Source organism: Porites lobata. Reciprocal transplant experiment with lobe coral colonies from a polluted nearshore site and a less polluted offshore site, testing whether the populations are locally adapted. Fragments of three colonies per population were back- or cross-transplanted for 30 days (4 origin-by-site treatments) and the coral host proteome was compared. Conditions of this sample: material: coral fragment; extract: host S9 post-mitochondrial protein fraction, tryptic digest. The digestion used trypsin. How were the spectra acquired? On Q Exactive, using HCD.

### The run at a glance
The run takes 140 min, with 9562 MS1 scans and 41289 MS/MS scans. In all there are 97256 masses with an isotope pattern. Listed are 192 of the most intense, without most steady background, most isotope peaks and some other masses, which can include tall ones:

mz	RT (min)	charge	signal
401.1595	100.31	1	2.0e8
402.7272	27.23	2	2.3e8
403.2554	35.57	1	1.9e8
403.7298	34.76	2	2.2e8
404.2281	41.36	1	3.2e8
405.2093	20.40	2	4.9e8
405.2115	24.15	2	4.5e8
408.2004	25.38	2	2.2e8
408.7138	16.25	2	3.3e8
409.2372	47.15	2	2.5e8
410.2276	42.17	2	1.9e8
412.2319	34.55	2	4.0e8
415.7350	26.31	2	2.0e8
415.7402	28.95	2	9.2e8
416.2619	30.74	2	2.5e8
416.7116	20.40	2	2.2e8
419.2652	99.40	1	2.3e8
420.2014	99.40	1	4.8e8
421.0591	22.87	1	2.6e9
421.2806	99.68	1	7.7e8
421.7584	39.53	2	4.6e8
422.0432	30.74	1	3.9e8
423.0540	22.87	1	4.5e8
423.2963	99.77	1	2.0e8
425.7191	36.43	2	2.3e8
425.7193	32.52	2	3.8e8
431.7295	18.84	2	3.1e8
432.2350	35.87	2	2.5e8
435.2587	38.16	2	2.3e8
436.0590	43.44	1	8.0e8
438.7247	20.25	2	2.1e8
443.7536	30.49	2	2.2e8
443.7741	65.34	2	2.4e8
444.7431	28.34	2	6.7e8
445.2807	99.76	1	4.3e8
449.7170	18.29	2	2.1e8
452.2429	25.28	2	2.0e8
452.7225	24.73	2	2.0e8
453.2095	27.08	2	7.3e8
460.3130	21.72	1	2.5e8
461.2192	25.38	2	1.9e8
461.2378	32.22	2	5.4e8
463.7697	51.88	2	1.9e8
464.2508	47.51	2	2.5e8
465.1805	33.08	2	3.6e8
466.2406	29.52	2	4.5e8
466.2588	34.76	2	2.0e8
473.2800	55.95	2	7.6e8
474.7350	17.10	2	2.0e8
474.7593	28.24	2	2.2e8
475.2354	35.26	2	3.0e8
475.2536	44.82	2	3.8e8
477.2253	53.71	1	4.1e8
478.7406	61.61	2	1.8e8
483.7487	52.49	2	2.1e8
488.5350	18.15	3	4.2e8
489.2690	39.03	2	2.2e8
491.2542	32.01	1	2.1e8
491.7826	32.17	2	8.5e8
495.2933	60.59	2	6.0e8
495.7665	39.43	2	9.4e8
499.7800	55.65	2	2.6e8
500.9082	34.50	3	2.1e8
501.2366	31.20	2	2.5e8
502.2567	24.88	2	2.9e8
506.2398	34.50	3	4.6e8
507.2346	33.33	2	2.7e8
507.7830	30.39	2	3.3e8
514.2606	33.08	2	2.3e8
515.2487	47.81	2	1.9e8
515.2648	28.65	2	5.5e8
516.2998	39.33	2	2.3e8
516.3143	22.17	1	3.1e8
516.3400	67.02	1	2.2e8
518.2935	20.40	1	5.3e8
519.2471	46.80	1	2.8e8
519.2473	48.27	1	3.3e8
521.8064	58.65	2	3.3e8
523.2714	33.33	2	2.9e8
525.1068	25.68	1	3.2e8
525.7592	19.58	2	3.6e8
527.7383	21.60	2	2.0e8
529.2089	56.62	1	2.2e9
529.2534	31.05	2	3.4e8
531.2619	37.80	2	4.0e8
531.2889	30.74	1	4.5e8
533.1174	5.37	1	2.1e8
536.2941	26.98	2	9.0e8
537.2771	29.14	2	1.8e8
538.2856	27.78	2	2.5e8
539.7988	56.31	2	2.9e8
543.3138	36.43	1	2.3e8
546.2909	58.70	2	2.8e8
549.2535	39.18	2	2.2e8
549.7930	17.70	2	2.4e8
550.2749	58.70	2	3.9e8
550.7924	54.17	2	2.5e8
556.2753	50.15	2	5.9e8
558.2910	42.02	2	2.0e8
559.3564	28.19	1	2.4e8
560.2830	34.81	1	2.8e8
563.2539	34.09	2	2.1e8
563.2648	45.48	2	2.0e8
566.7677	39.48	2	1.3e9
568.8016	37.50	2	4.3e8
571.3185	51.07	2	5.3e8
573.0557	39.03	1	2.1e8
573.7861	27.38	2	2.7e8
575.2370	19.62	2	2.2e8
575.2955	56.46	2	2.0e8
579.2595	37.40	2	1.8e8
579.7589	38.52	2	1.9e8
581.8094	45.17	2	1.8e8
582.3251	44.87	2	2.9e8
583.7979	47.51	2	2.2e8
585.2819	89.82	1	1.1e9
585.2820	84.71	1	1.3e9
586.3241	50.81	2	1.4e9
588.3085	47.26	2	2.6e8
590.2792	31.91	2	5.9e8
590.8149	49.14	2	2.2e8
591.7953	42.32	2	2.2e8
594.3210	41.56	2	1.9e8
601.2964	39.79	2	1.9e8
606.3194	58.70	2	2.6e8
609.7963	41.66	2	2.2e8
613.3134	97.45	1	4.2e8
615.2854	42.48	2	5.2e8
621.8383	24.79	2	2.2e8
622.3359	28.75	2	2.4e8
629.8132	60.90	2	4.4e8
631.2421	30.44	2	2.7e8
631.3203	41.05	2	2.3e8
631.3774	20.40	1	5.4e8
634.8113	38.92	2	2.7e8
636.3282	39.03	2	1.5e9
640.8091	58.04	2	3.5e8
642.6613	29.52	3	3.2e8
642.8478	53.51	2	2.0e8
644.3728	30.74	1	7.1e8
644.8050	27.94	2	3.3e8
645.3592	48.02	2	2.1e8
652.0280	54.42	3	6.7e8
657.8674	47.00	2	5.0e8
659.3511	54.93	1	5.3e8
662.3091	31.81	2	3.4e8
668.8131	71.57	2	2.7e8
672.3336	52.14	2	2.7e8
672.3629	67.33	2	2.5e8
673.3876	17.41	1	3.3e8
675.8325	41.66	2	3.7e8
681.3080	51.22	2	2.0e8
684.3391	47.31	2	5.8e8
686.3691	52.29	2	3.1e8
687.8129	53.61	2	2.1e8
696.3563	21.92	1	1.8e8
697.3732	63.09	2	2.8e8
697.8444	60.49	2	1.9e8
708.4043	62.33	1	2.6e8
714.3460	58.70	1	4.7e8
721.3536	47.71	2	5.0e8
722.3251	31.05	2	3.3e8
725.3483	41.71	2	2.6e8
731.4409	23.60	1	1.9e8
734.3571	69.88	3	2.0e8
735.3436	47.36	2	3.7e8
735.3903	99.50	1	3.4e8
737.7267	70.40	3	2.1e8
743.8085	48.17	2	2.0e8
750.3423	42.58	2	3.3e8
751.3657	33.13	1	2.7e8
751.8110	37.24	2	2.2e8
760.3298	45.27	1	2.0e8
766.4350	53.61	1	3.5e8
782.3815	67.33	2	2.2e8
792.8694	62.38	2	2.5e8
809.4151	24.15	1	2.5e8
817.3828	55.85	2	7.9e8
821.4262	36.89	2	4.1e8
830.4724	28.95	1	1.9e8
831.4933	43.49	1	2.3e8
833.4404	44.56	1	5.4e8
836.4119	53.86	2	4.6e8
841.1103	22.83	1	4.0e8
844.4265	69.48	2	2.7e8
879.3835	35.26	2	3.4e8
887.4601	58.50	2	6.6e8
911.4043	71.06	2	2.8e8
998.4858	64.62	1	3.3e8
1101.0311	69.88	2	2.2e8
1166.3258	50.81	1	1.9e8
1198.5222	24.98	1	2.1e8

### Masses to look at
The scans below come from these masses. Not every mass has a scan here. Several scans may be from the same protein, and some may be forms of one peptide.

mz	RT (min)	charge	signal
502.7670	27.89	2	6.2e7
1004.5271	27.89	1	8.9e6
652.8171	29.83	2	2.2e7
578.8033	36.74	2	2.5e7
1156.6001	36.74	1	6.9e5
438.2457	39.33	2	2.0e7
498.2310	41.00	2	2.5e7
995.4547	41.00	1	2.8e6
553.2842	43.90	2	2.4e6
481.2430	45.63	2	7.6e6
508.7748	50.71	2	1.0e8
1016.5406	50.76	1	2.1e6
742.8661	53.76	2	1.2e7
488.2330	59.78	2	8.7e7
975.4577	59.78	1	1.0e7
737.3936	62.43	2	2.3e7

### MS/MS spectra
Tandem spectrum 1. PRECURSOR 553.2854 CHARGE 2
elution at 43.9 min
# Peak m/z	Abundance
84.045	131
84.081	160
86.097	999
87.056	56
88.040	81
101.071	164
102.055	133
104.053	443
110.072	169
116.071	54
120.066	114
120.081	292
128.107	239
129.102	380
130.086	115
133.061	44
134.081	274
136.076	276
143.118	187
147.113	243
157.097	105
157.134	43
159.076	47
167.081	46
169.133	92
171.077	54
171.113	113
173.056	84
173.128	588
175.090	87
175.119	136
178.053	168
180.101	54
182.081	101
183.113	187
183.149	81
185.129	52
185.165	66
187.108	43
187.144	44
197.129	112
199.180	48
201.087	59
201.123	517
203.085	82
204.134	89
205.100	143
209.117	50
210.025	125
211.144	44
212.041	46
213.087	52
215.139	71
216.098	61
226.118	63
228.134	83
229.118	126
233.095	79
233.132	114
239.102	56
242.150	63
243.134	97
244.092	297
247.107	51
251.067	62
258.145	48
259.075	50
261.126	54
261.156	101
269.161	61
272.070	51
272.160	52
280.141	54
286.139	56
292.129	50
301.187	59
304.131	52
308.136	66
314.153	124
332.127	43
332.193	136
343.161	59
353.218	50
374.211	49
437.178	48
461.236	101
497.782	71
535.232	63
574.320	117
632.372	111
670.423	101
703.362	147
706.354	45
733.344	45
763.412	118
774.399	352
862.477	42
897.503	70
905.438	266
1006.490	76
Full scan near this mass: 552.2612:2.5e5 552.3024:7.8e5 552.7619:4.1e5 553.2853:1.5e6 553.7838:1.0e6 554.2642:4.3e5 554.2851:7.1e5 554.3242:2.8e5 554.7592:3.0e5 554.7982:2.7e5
What each peak is:
ion	m/z
y1	147.113
y2	261.156
y3	332.193
y4	461.236
y5	574.320
y6	703.362
y7	774.399
y8	905.438
y9	1006.490
b2	201.123
y1-H2O	129.102
y1-NH3	130.086
b2-H2O	183.113
b3-H2O	314.153
a2	173.128
TMA internal	304.131
MAE internal	332.127
immonium E-H2O	84.045
immonium K-NH3	84.081
immonium L/I	86.097
immonium N	87.056
immonium E	102.055
immonium M	104.053
Best hit: VTMAELEANK
Confidence: probable, 90%

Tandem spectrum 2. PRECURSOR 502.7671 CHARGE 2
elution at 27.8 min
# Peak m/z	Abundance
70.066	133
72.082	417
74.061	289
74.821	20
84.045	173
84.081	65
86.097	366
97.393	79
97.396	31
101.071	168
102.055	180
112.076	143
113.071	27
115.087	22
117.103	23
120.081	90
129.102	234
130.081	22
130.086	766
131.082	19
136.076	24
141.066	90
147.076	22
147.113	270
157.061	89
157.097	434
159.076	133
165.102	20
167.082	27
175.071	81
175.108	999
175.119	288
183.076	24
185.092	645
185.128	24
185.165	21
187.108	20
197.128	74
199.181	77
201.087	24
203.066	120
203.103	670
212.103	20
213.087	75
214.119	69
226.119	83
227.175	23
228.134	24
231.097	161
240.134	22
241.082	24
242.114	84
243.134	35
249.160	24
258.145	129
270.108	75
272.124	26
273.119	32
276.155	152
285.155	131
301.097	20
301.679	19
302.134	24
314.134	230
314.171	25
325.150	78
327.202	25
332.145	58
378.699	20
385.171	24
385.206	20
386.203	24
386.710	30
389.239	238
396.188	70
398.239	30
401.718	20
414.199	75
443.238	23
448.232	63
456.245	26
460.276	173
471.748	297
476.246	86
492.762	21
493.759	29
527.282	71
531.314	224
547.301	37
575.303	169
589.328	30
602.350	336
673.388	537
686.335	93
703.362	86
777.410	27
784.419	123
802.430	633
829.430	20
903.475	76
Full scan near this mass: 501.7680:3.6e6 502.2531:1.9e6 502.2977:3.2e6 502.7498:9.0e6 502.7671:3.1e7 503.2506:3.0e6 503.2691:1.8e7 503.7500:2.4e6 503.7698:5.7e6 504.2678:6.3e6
What each peak is:
ion	m/z
y1	147.113
y2	276.155
y3	389.239
y4	460.276
y5	531.314
y6	602.350
y6++	301.679
y7	673.388
y8	802.430
y8++	401.718
y9	903.475
b2	203.103
b3	332.145
y1-H2O	129.102
y1-NH3	130.086
y2-H2O	258.145
y8-H2O	784.419
y9-H2O++	443.238
b2-H2O	185.092
b3-H2O	314.134
b4-H2O	385.171
a1	74.061
a2	175.108
prec-H2O++	493.759
EA-H2O internal	183.076
AL internal	185.128
EA internal	201.087
TE-H2O internal	213.087
AAA internal	214.119
TE internal	231.097
LE internal	243.134
EAA internal	272.124
AAAA internal	285.155
TEA internal	302.134
ALE internal	314.171
AAAL internal	327.202
AALE internal	385.206
immonium E-H2O	84.045
immonium K-NH3	84.081
immonium L/I	86.097
immonium E	102.055
Best hit: TTEAAAALEK
Confidence: confident, 99%

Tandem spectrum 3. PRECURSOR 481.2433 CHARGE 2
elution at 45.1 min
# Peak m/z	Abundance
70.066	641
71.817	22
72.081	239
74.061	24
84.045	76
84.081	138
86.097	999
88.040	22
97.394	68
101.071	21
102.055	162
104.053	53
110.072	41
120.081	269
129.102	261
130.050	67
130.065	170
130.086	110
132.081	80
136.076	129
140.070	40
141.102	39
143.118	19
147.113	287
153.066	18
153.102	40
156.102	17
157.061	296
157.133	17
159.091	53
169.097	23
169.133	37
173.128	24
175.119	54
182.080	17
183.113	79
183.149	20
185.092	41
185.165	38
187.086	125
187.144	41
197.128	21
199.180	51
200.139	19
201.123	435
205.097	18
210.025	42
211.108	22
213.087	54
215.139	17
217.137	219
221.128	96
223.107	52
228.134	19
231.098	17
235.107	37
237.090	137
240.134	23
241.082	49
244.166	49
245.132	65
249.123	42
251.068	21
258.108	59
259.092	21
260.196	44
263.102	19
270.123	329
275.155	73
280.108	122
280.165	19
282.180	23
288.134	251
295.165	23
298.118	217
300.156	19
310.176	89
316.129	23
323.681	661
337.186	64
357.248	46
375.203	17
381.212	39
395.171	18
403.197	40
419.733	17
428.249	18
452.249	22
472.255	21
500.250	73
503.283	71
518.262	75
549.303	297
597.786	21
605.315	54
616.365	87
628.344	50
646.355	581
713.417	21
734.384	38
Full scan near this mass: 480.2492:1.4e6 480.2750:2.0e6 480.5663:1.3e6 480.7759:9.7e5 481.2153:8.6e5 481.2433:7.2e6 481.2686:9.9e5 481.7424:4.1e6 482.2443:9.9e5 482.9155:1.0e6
What each peak is:
ion	m/z
y1	147.113
y2	310.176
y3	381.212
y4	452.249
y5	549.303
y5++	275.155
y6	646.355
y6++	323.681
b2	316.129
y1-H2O	129.102
y1-NH3	130.086
b2-H2O	298.118
b3-H2O	395.171
a1	102.055
a2	288.134
PAA internal	240.134
PPAA internal	337.186
PAAY internal	403.197
PPAAY internal	500.250
immonium P	70.066
immonium E-H2O	84.045
immonium K-NH3	84.081
immonium Y	136.076
immonium W	159.091
Best hit: EWPPAAYK
Confidence: confident, 99%

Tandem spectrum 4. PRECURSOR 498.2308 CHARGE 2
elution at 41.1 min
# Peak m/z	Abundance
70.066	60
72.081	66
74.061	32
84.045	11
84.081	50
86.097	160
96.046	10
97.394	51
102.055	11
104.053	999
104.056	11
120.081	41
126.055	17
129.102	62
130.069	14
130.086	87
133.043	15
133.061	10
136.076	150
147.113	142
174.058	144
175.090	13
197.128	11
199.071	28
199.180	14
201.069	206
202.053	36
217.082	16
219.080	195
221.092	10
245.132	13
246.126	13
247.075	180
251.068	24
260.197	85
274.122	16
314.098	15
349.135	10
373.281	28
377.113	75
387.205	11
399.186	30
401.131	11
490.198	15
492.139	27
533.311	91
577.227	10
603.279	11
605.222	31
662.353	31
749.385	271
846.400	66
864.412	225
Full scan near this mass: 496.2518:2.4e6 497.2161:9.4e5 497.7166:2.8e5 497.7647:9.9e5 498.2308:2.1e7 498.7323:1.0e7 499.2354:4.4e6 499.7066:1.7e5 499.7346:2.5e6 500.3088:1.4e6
What each peak is:
ion	m/z
y1	147.113
y2	260.197
y3	373.281
y4	533.311
y5	662.353
y6	749.385
y7	864.412
b2	247.075
y1-H2O	129.102
y1-NH3	130.086
y7-H2O	846.400
a2	219.080
SE-H2O internal	199.071
SE internal	217.082
C[Carbamidomethyl]L-CO internal	246.126
C[Carbamidomethyl]L internal	274.122
SEC[Carbamidomethyl] internal	377.113
C[Carbamidomethyl]LL internal	387.205
SEC[Carbamidomethyl]L internal	490.198
DSEC[Carbamidomethyl] internal	492.139
immonium E-H2O	84.045
immonium K-NH3	84.081
immonium L/I	86.097
immonium E	102.055
immonium M	104.053
immonium C(cam)	133.043
Best hit: MDSEC[Carbamidomethyl]LLK
Confidence: confident, 99%

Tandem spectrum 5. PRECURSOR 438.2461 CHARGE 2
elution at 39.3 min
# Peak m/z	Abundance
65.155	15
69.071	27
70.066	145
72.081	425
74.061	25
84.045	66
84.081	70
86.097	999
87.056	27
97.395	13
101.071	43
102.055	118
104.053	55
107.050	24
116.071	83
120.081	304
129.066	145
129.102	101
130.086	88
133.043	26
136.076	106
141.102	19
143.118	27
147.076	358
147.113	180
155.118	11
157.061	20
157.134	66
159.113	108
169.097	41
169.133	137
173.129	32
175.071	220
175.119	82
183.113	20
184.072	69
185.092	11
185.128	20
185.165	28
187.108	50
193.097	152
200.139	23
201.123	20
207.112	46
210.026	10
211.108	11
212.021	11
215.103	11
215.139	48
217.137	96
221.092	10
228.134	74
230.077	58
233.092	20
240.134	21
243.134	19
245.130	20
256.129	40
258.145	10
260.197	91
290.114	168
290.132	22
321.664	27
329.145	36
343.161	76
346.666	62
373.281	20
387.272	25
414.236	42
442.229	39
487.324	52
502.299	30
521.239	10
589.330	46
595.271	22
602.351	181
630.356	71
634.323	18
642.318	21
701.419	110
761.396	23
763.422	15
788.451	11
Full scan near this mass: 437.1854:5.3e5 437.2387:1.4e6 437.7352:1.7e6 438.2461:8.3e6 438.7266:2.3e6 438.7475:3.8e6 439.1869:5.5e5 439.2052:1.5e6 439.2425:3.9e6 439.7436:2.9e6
What each peak is:
ion	m/z
y1	147.113
y2	260.197
y3	373.281
y4	487.324
y5	602.351
y6	701.419
y7	788.451
b2	175.071
y1-H2O	129.102
y1-NH3	130.086
b2-H2O	157.061
b3-H2O	256.129
a2	147.076
SV-CO internal	159.113
SV-H2O internal	169.097
SV internal	187.108
NL-CO internal	200.139
VD internal	215.103
NL internal	228.134
DN internal	230.077
VDN internal	329.145
DNL internal	343.161
VDNL internal	442.229
immonium V	72.081
immonium K-NH3	84.081
immonium L/I	86.097
immonium N	87.056
Best hit: SSVDNLIK
Confidence: confident, 99%

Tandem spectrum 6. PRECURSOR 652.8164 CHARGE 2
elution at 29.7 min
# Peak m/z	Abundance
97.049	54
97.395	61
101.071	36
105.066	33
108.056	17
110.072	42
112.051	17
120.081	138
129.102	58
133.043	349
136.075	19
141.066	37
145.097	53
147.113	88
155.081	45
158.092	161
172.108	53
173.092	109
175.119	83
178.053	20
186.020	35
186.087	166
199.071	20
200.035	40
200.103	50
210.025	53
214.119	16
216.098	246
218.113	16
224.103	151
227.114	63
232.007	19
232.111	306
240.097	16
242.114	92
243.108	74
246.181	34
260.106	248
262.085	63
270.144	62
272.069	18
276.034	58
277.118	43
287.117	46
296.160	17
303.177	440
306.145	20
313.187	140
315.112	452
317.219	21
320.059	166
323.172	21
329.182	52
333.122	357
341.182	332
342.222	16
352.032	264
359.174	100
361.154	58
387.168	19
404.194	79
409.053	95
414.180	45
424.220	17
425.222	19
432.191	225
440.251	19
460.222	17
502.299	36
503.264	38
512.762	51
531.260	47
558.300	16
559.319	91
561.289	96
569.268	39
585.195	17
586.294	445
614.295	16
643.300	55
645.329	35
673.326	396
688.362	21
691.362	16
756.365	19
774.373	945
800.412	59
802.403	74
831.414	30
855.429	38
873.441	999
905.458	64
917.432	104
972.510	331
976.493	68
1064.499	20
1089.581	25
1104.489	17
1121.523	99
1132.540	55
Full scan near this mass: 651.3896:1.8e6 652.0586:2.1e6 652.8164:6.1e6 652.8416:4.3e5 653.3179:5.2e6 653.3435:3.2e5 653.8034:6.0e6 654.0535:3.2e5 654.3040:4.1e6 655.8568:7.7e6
What each peak is:
ion	m/z
y1	175.119
y3	303.177
y6	586.294
y7	673.326
y8	774.373
y9	873.441
y10	972.510
y11	1132.540
b2	173.092
b3	333.122
b4	432.191
b5	531.260
y1-NH3	158.092
y6-NH3	569.268
y8-H2O	756.365
y9-H2O	855.429
b2-H2O	155.081
b3-H2O	315.112
b4-H2O	414.180
b6-H2O	614.295
a2	145.097
a4	404.194
a5	503.264
C[Carbamidomethyl]V-CO internal	232.111
C[Carbamidomethyl]V internal	260.106
TC[Carbamidomethyl] internal	262.085
C[Carbamidomethyl]VV internal	359.174
TC[Carbamidomethyl]V internal	361.154
TC[Carbamidomethyl]VV internal	460.222
immonium C(cam)	133.043
Best hit: ATC[Carbamidomethyl]VVTSPADGAR
Confidence: confident, 99%

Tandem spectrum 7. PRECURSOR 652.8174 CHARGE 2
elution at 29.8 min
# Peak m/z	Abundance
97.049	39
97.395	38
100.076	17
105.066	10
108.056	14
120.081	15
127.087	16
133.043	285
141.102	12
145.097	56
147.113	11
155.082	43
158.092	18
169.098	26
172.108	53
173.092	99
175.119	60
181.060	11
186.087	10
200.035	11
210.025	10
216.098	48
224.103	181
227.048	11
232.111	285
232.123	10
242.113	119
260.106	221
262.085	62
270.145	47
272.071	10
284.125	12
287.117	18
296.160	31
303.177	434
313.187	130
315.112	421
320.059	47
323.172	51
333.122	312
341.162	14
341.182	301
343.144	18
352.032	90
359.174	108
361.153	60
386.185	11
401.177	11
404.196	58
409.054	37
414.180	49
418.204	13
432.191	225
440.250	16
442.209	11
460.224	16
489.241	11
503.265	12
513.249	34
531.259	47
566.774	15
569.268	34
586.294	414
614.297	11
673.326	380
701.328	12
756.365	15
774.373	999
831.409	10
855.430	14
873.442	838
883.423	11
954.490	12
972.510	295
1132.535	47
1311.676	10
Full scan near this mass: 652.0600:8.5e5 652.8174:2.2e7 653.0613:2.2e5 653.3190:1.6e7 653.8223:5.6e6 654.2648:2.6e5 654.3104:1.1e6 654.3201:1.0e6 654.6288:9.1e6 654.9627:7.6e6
The same precursor as scan 6 and at about the same time. Recurring here: that scan's y1, y3, y6, y7, y8, y9, y10 and y11.
What each peak is:
ion	m/z
y1	175.119
y3	303.177
y4	418.204
y5	489.241
y6	586.294
y7	673.326
y8	774.373
y9	873.442
y10	972.510
y11	1132.535
y11++	566.774
b2	173.092
b3	333.122
b4	432.191
b5	531.259
y1-NH3	158.092
y4-NH3	401.177
y6-NH3	569.268
y8-H2O	756.365
y9-H2O	855.430
b2-H2O	155.082
b3-H2O	315.112
b4-H2O	414.180
b5-H2O	513.249
b6-H2O	614.297
b7-H2O	701.328
a2	145.097
a4	404.196
a5	503.265
PA-CO internal	141.102
PA internal	169.098
C[Carbamidomethyl]V-CO internal	232.111
C[Carbamidomethyl]V internal	260.106
TC[Carbamidomethyl] internal	262.085
PAD internal	284.125
TC[Carbamidomethyl]V-H2O internal	343.144
C[Carbamidomethyl]VV internal	359.174
TC[Carbamidomethyl]V internal	361.153
TC[Carbamidomethyl]VV internal	460.224
immonium C(cam)	133.043
Best hit: ATC[Carbamidomethyl]VVTSPADGAR
Confidence: confident, 99%

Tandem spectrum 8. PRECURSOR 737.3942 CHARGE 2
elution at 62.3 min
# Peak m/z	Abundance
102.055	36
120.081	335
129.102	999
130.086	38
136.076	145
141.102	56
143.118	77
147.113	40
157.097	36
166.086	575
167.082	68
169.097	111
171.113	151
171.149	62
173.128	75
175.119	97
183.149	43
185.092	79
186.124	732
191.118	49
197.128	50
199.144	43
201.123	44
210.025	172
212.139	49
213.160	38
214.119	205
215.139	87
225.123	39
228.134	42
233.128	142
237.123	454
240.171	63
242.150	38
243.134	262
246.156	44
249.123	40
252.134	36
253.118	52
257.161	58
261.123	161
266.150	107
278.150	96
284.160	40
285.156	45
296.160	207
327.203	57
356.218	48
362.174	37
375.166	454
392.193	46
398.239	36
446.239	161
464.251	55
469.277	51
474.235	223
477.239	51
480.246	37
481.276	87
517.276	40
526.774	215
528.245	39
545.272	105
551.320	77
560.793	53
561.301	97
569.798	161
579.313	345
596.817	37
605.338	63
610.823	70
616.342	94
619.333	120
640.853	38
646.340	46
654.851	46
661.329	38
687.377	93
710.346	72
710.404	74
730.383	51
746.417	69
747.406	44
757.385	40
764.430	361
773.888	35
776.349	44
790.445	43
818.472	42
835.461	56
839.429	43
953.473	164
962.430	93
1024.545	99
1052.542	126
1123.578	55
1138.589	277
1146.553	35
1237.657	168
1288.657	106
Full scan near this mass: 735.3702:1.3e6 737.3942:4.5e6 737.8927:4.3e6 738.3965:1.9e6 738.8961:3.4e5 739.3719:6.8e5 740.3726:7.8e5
What each peak is:
ion	m/z
y1	166.086
y2	237.123
y6	710.346
y12	1288.657
b2	186.124
b5	481.276
b8	764.430
b10	1024.545
b11	1138.589
b11++	569.798
b12	1237.657
b12++	619.333
b13++	654.851
b2-NH3	169.097
b3-NH3	266.150
b5-NH3	464.251
b6-NH3	561.301
b8-H2O	746.417
b8-NH3	747.406
b11-H2O++	560.793
b12-NH3++	610.823
b13-NH3++	646.340
PPT-H2O internal	278.150
PSV internal	284.160
NVA internal	285.156
PPT internal	296.160
PYN internal	375.166
VPYN internal	474.235
PPTPS internal	480.246
PYNVA internal	545.272
PPTPSV internal	579.313
immonium F	120.081
immonium Y	136.076
Best hit: GKPPTPSVPYNVAF
Confidence: confident, 99%

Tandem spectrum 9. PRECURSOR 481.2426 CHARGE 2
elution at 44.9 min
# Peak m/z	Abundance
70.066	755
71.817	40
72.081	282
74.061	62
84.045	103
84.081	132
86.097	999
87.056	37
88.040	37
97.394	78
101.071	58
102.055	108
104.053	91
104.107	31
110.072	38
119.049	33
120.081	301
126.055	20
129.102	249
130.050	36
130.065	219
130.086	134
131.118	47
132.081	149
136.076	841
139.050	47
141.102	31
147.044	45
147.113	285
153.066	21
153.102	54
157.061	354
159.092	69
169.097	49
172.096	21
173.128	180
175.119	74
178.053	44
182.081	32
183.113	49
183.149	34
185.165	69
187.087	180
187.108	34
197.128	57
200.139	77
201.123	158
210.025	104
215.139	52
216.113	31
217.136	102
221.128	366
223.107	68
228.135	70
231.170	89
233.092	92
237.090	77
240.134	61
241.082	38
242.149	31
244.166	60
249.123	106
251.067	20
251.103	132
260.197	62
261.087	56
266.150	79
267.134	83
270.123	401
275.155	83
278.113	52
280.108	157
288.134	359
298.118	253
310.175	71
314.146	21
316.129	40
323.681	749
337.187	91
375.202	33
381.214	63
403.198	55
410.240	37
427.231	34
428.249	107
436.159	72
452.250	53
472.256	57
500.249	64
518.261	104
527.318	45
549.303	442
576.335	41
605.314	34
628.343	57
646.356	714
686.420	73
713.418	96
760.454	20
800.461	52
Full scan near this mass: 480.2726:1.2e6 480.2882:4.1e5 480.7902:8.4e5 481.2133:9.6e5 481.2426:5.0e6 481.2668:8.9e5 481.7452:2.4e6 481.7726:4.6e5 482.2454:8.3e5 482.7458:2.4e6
The same precursor as scan 3 and at about the same time. Recurring here: that scan's y1, y2, y3, y4, y5, y5++, y6 and y6++.
What each peak is:
ion	m/z
y1	147.113
y2	310.175
y3	381.214
y4	452.250
y5	549.303
y5++	275.155
y6	646.356
y6++	323.681
b2	316.129
y1-H2O	129.102
y1-NH3	130.086
b2-H2O	298.118
a1	102.055
a2	288.134
PAA internal	240.134
PPA internal	266.150
PPAA internal	337.187
PAAY internal	403.198
PPAAY internal	500.249
immonium P	70.066
immonium E-H2O	84.045
immonium K-NH3	84.081
immonium Y	136.076
immonium W	159.092
Best hit: EWPPAAYK
Confidence: confident, 99%

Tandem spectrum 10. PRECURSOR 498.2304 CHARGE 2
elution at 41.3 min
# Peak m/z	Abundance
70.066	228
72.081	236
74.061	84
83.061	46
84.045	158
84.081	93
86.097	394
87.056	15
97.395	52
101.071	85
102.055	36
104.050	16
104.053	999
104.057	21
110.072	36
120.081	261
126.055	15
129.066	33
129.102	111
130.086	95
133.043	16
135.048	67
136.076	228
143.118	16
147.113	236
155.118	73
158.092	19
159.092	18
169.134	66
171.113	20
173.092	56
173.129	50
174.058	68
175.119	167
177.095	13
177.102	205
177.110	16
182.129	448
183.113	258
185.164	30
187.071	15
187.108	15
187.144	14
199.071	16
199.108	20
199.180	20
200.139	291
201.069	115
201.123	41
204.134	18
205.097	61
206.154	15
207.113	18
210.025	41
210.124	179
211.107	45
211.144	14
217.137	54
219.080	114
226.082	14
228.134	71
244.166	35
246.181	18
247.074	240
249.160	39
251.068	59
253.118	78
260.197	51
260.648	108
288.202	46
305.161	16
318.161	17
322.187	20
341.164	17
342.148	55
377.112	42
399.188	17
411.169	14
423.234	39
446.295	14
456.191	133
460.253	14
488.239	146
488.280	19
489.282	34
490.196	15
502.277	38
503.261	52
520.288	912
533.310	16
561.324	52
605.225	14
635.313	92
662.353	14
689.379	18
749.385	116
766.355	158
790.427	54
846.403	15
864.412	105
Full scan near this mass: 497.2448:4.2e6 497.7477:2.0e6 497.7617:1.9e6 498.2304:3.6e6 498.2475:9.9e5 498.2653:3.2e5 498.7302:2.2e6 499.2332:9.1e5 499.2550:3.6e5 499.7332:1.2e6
Same precursor as scan 4 and at about the same time. The peaks in common include that scan's b2, y1, y2, y4, y5, y6 and y7.
What each peak is:
ion	m/z
y1	147.113
y2	260.197
y4	533.310
y5	662.353
y6	749.385
y7	864.412
b2	247.074
y1-H2O	129.102
y1-NH3	130.086
y7-H2O	846.403
a2	219.080
SEC[Carbamidomethyl] internal	377.112
SEC[Carbamidomethyl]L internal	490.196
immonium E-H2O	84.045
immonium K-NH3	84.081
immonium L/I	86.097
immonium E	102.055
immonium M	104.053
immonium C(cam)	133.043
Best hit: MDSEC[Carbamidomethyl]LLK
Confidence: probable, 90%

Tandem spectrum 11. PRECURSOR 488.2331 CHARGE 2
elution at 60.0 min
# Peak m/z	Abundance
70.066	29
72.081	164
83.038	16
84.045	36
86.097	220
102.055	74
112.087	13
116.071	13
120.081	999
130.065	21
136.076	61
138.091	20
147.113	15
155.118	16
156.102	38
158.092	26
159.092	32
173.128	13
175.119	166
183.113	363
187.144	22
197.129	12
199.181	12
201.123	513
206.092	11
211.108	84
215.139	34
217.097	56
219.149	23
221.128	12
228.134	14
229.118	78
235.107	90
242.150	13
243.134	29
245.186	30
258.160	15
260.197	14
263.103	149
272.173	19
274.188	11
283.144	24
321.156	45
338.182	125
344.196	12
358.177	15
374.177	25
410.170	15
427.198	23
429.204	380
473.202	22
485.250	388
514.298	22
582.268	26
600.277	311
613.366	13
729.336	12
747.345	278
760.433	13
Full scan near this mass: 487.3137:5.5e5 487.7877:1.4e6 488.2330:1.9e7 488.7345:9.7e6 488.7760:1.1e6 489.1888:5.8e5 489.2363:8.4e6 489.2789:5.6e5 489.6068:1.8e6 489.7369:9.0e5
What each peak is:
ion	m/z
y1	175.119
y2	338.182
y3	485.250
y4	600.277
y5	747.345
y5++	374.177
b2	229.118
y1-NH3	158.092
y2-NH3	321.156
y4-H2O	582.268
y5-H2O	729.336
b2-H2O	211.108
b3-H2O	358.177
b4-H2O	473.202
a1	102.055
a2	201.123
FD-CO internal	235.107
FD internal	263.103
FDF internal	410.170
immonium V	72.081
immonium E-H2O	84.045
immonium R-NH3	112.087
immonium F	120.081
immonium Y	136.076
Best hit: EVFDFYR
Confidence: confident, 99%

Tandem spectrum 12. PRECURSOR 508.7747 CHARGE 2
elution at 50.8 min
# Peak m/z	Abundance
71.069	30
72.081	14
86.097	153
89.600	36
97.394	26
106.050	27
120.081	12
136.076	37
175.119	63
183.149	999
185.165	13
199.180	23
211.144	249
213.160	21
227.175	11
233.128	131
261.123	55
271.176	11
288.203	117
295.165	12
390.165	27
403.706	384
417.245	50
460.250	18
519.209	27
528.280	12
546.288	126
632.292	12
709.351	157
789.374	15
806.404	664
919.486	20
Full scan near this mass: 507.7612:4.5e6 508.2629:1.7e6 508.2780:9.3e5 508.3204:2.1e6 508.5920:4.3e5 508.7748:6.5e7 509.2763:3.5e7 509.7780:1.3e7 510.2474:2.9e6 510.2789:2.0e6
What each peak is:
ion	m/z
y1	175.119
y2	288.203
y3	417.245
y4	546.288
y5	709.351
y6	806.404
y6++	403.706
y7	919.486
y7++	460.250
b2	211.144
y2-NH3	271.176
y4-H2O	528.280
y6-NH3	789.374
a2	183.149
PY-CO internal	233.128
PY internal	261.123
PYE internal	390.165
PYEE internal	519.209
PYEEL internal	632.292
immonium L/I	86.097
immonium Y	136.076
Best hit: PLPYEELR
Confidence: confident, 99%

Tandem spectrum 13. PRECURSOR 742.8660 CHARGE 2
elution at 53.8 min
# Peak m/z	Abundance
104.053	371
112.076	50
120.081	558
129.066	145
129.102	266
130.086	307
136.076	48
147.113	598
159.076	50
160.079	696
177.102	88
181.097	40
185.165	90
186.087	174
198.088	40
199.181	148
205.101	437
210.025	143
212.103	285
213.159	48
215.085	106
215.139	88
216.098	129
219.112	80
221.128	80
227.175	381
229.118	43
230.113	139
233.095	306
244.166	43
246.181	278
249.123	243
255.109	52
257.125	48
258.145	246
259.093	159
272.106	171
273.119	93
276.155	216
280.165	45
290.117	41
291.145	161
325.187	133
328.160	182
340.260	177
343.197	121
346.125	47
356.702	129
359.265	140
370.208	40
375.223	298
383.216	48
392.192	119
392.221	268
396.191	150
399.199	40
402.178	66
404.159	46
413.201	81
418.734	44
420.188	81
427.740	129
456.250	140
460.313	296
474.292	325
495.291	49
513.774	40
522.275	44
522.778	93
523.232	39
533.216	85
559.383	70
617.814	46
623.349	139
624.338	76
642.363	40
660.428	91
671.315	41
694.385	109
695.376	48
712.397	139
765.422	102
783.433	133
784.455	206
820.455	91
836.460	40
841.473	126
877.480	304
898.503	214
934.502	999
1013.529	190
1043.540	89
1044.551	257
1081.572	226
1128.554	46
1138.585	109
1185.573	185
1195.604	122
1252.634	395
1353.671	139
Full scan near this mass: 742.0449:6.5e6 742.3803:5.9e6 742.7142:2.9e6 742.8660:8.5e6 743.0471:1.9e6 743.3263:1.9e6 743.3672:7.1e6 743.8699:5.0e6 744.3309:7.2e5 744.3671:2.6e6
What each peak is:
ion	m/z
y1	147.113
y2	246.181
y3	359.265
y4	460.313
y5	559.383
y6	660.428
y7	820.455
y8	877.480
y9	934.502
y10	1081.572
y11	1138.585
y12	1195.604
y13	1252.634
y14	1353.671
b2	233.095
b3	290.117
b5	404.159
y1-H2O	129.102
y1-NH3	130.086
y13-H2O++	617.814
b2-H2O	215.085
b3-H2O	272.106
b6-H2O	533.216
a2	205.101
TGG-H2O internal	198.088
TGG internal	216.098
TGGG internal	273.119
immonium M	104.053
immonium F	120.081
Best hit: MTGGGFGGC[Carbamidomethyl]TVTLVK
Confidence: confident, 99%

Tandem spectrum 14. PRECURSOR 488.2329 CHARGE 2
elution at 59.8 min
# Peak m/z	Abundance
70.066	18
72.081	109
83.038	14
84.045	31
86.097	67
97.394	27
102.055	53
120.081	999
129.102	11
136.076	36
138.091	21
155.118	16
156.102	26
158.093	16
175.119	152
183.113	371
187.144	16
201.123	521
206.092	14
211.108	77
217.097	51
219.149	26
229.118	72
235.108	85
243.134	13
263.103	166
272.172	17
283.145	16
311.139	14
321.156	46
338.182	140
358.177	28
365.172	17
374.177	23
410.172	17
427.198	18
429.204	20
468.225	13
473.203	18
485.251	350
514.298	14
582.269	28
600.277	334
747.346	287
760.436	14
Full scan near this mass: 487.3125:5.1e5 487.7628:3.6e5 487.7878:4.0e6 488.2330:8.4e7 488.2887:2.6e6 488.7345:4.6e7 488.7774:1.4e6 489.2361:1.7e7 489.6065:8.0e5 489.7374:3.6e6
Same precursor as scan 11 and at about the same time. The peaks in common include scan 11's b2, y1, y2, y3, y4, y5 and y5++.
What each peak is:
ion	m/z
y1	175.119
y2	338.182
y3	485.251
y4	600.277
y5	747.346
y5++	374.177
b2	229.118
y1-NH3	158.093
y2-NH3	321.156
y3-NH3	468.225
y4-H2O	582.269
y5-H2O++	365.172
b2-H2O	211.108
b3-H2O	358.177
b4-H2O	473.203
a1	102.055
a2	201.123
FD-CO internal	235.108
FD internal	263.103
FY-CO internal	283.145
FY internal	311.139
FDF internal	410.172
immonium V	72.081
immonium E-H2O	84.045
immonium F	120.081
immonium Y	136.076
Best hit: EVFDFYR
Confidence: confident, 99%

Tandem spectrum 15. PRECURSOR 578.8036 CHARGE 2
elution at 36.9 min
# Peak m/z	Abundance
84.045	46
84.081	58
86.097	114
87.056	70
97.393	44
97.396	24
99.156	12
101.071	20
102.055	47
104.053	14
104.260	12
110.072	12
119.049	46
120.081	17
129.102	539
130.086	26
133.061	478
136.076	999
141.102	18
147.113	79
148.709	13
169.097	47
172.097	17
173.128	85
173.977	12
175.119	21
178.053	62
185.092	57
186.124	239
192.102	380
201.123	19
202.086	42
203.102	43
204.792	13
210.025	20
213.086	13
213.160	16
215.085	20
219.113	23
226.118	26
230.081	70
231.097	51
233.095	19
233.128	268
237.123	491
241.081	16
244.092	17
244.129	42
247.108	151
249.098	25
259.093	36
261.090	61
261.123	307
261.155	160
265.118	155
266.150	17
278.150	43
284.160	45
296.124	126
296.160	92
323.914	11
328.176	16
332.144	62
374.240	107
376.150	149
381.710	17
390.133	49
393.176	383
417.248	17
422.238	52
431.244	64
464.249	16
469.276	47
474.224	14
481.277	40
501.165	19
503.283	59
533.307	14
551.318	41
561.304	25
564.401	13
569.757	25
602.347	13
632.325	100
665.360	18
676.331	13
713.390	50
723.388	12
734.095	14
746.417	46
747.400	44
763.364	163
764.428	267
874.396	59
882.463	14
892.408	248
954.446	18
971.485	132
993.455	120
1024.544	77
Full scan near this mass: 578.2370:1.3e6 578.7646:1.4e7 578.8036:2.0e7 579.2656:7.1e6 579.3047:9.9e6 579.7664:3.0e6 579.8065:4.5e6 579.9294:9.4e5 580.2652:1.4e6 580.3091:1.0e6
Relative to scan 8, the neutral mass is about 317.18 Da lighter. Shared peaks include scan 8's b2, b5, b8 and b10. Moved by the same mass: scan 8's y12 to 971.485 (y9 here).
What each peak is:
ion	m/z
y1	133.061
y2	296.124
y3	393.176
y6	676.331
y9	971.485
b2	186.124
b5	481.277
b7	665.360
b8	764.428
b9++	431.244
b10	1024.544
y3-NH3	376.150
b2-NH3	169.097
b3-NH3	266.150
b5-NH3	464.249
b6-NH3	561.304
b8-H2O	746.417
b8-NH3	747.400
b9-H2O++	422.238
PPT-H2O internal	278.150
PSV internal	284.160
PPT internal	296.160
immonium K-NH3	84.081
immonium N	87.056
immonium Y	136.076
Best hit: GKPPTPSVPYN
Confidence: confident, 99%

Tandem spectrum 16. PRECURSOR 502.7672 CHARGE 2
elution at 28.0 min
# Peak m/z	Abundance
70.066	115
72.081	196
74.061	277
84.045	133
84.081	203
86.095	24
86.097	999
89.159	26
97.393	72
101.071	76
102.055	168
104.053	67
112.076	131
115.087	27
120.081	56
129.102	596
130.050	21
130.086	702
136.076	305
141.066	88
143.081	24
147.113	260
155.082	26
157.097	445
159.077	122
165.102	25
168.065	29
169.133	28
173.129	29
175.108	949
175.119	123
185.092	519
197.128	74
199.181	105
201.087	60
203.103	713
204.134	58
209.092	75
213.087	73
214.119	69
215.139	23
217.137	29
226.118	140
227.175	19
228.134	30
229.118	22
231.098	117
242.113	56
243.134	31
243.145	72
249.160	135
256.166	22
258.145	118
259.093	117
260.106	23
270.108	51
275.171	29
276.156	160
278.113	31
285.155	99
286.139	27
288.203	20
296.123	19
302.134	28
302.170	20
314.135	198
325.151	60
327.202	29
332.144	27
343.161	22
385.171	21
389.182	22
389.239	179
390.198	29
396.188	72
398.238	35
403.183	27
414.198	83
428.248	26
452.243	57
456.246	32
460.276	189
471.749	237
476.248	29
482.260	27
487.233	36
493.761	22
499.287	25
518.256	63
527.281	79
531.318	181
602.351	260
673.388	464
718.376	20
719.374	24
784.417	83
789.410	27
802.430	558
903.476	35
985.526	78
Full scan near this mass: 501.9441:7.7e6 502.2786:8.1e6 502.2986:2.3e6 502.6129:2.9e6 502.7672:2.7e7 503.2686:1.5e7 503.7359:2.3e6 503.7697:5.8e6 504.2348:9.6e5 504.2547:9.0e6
The same precursor as scan 2 and at about the same time. Shared peaks include scan 2's y2, y3, y4, y5, y6, y7, y8 and y9.
What each peak is:
ion	m/z
y1	147.113
y2	276.156
y3	389.239
y4	460.276
y5	531.318
y6	602.351
y7	673.388
y8	802.430
y9	903.476
y9++	452.243
b2	203.103
b3	332.144
b4	403.183
y1-H2O	129.102
y1-NH3	130.086
y2-H2O	258.145
y8-H2O	784.417
b2-H2O	185.092
b3-H2O	314.135
b4-H2O	385.171
a1	74.061
a2	175.108
prec-H2O++	493.761
AA-CO internal	115.087
AA internal	143.081
EA internal	201.087
TE-H2O internal	213.087
AAA internal	214.119
LE-CO internal	215.139
TE internal	231.098
LE internal	243.134
AAL internal	256.166
AAAA internal	285.155
TEA internal	302.134
AAAL internal	327.202
EAAA internal	343.161
immonium E-H2O	84.045
immonium K-NH3	84.081
immonium L/I	86.097
immonium E	102.055
Best hit: TTEAAAALEK
Confidence: confident, 99%

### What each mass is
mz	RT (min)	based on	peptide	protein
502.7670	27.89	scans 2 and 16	TTEAAAALEK	Galactokinase (A0ABN8QF69)
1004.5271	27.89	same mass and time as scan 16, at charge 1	TTEAAAALEK	Galactokinase (A0ABN8QF69)
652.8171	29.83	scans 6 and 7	ATC[Carbamidomethyl]VVTSPADGAR	Galactokinase (A0ABN8QF69)
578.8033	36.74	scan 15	GKPPTPSVPYN	Uncharacterized protein (A0ABN8RXD2)
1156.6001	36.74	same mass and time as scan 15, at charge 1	GKPPTPSVPYN	Uncharacterized protein (A0ABN8RXD2)
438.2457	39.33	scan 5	SSVDNLIK	Galactokinase (A0ABN8QF69)
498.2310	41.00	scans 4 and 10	MDSEC[Carbamidomethyl]LLK	Uncharacterized protein (A0ABN8RXD2)
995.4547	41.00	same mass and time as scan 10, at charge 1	MDSEC[Carbamidomethyl]LLK	Uncharacterized protein (A0ABN8RXD2)
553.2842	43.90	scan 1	VTMAELEANK	Galactokinase (A0ABN8QF69)
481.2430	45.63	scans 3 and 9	EWPPAAYK	Uncharacterized protein (A0ABN8RXD2)
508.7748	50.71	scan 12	PLPYEELR	Uncharacterized protein (A0ABN8RXD2)
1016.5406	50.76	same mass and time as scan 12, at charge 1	PLPYEELR	Uncharacterized protein (A0ABN8RXD2)
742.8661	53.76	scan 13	MTGGGFGGC[Carbamidomethyl]TVTLVK	Galactokinase (A0ABN8QF69)
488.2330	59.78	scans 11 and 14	EVFDFYR	Uncharacterized protein (A0ABN8RXD2)
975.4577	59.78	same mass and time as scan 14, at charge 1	EVFDFYR	Uncharacterized protein (A0ABN8RXD2)
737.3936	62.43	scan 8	GKPPTPSVPYNVAF	Uncharacterized protein (A0ABN8RXD2)

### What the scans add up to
- Scans 1, 2, 5, 6, 7, 13 and 16: 5 peptides of Galactokinase (PLOB_00005514, A0ABN8QF69). These scans cover residues 255-264, 285-294, 340-354, 356-363 and 373-385 of its 389 residues.
- Scans 3, 4, 8, 9, 10, 11, 12, 14 and 15: 6 peptides of Uncharacterized protein (PLOB_00029709, A0ABN8RXD2). These scans cover residues 24-31, 40-53, 59-66, 75-81 and 100-107 of its 244 residues.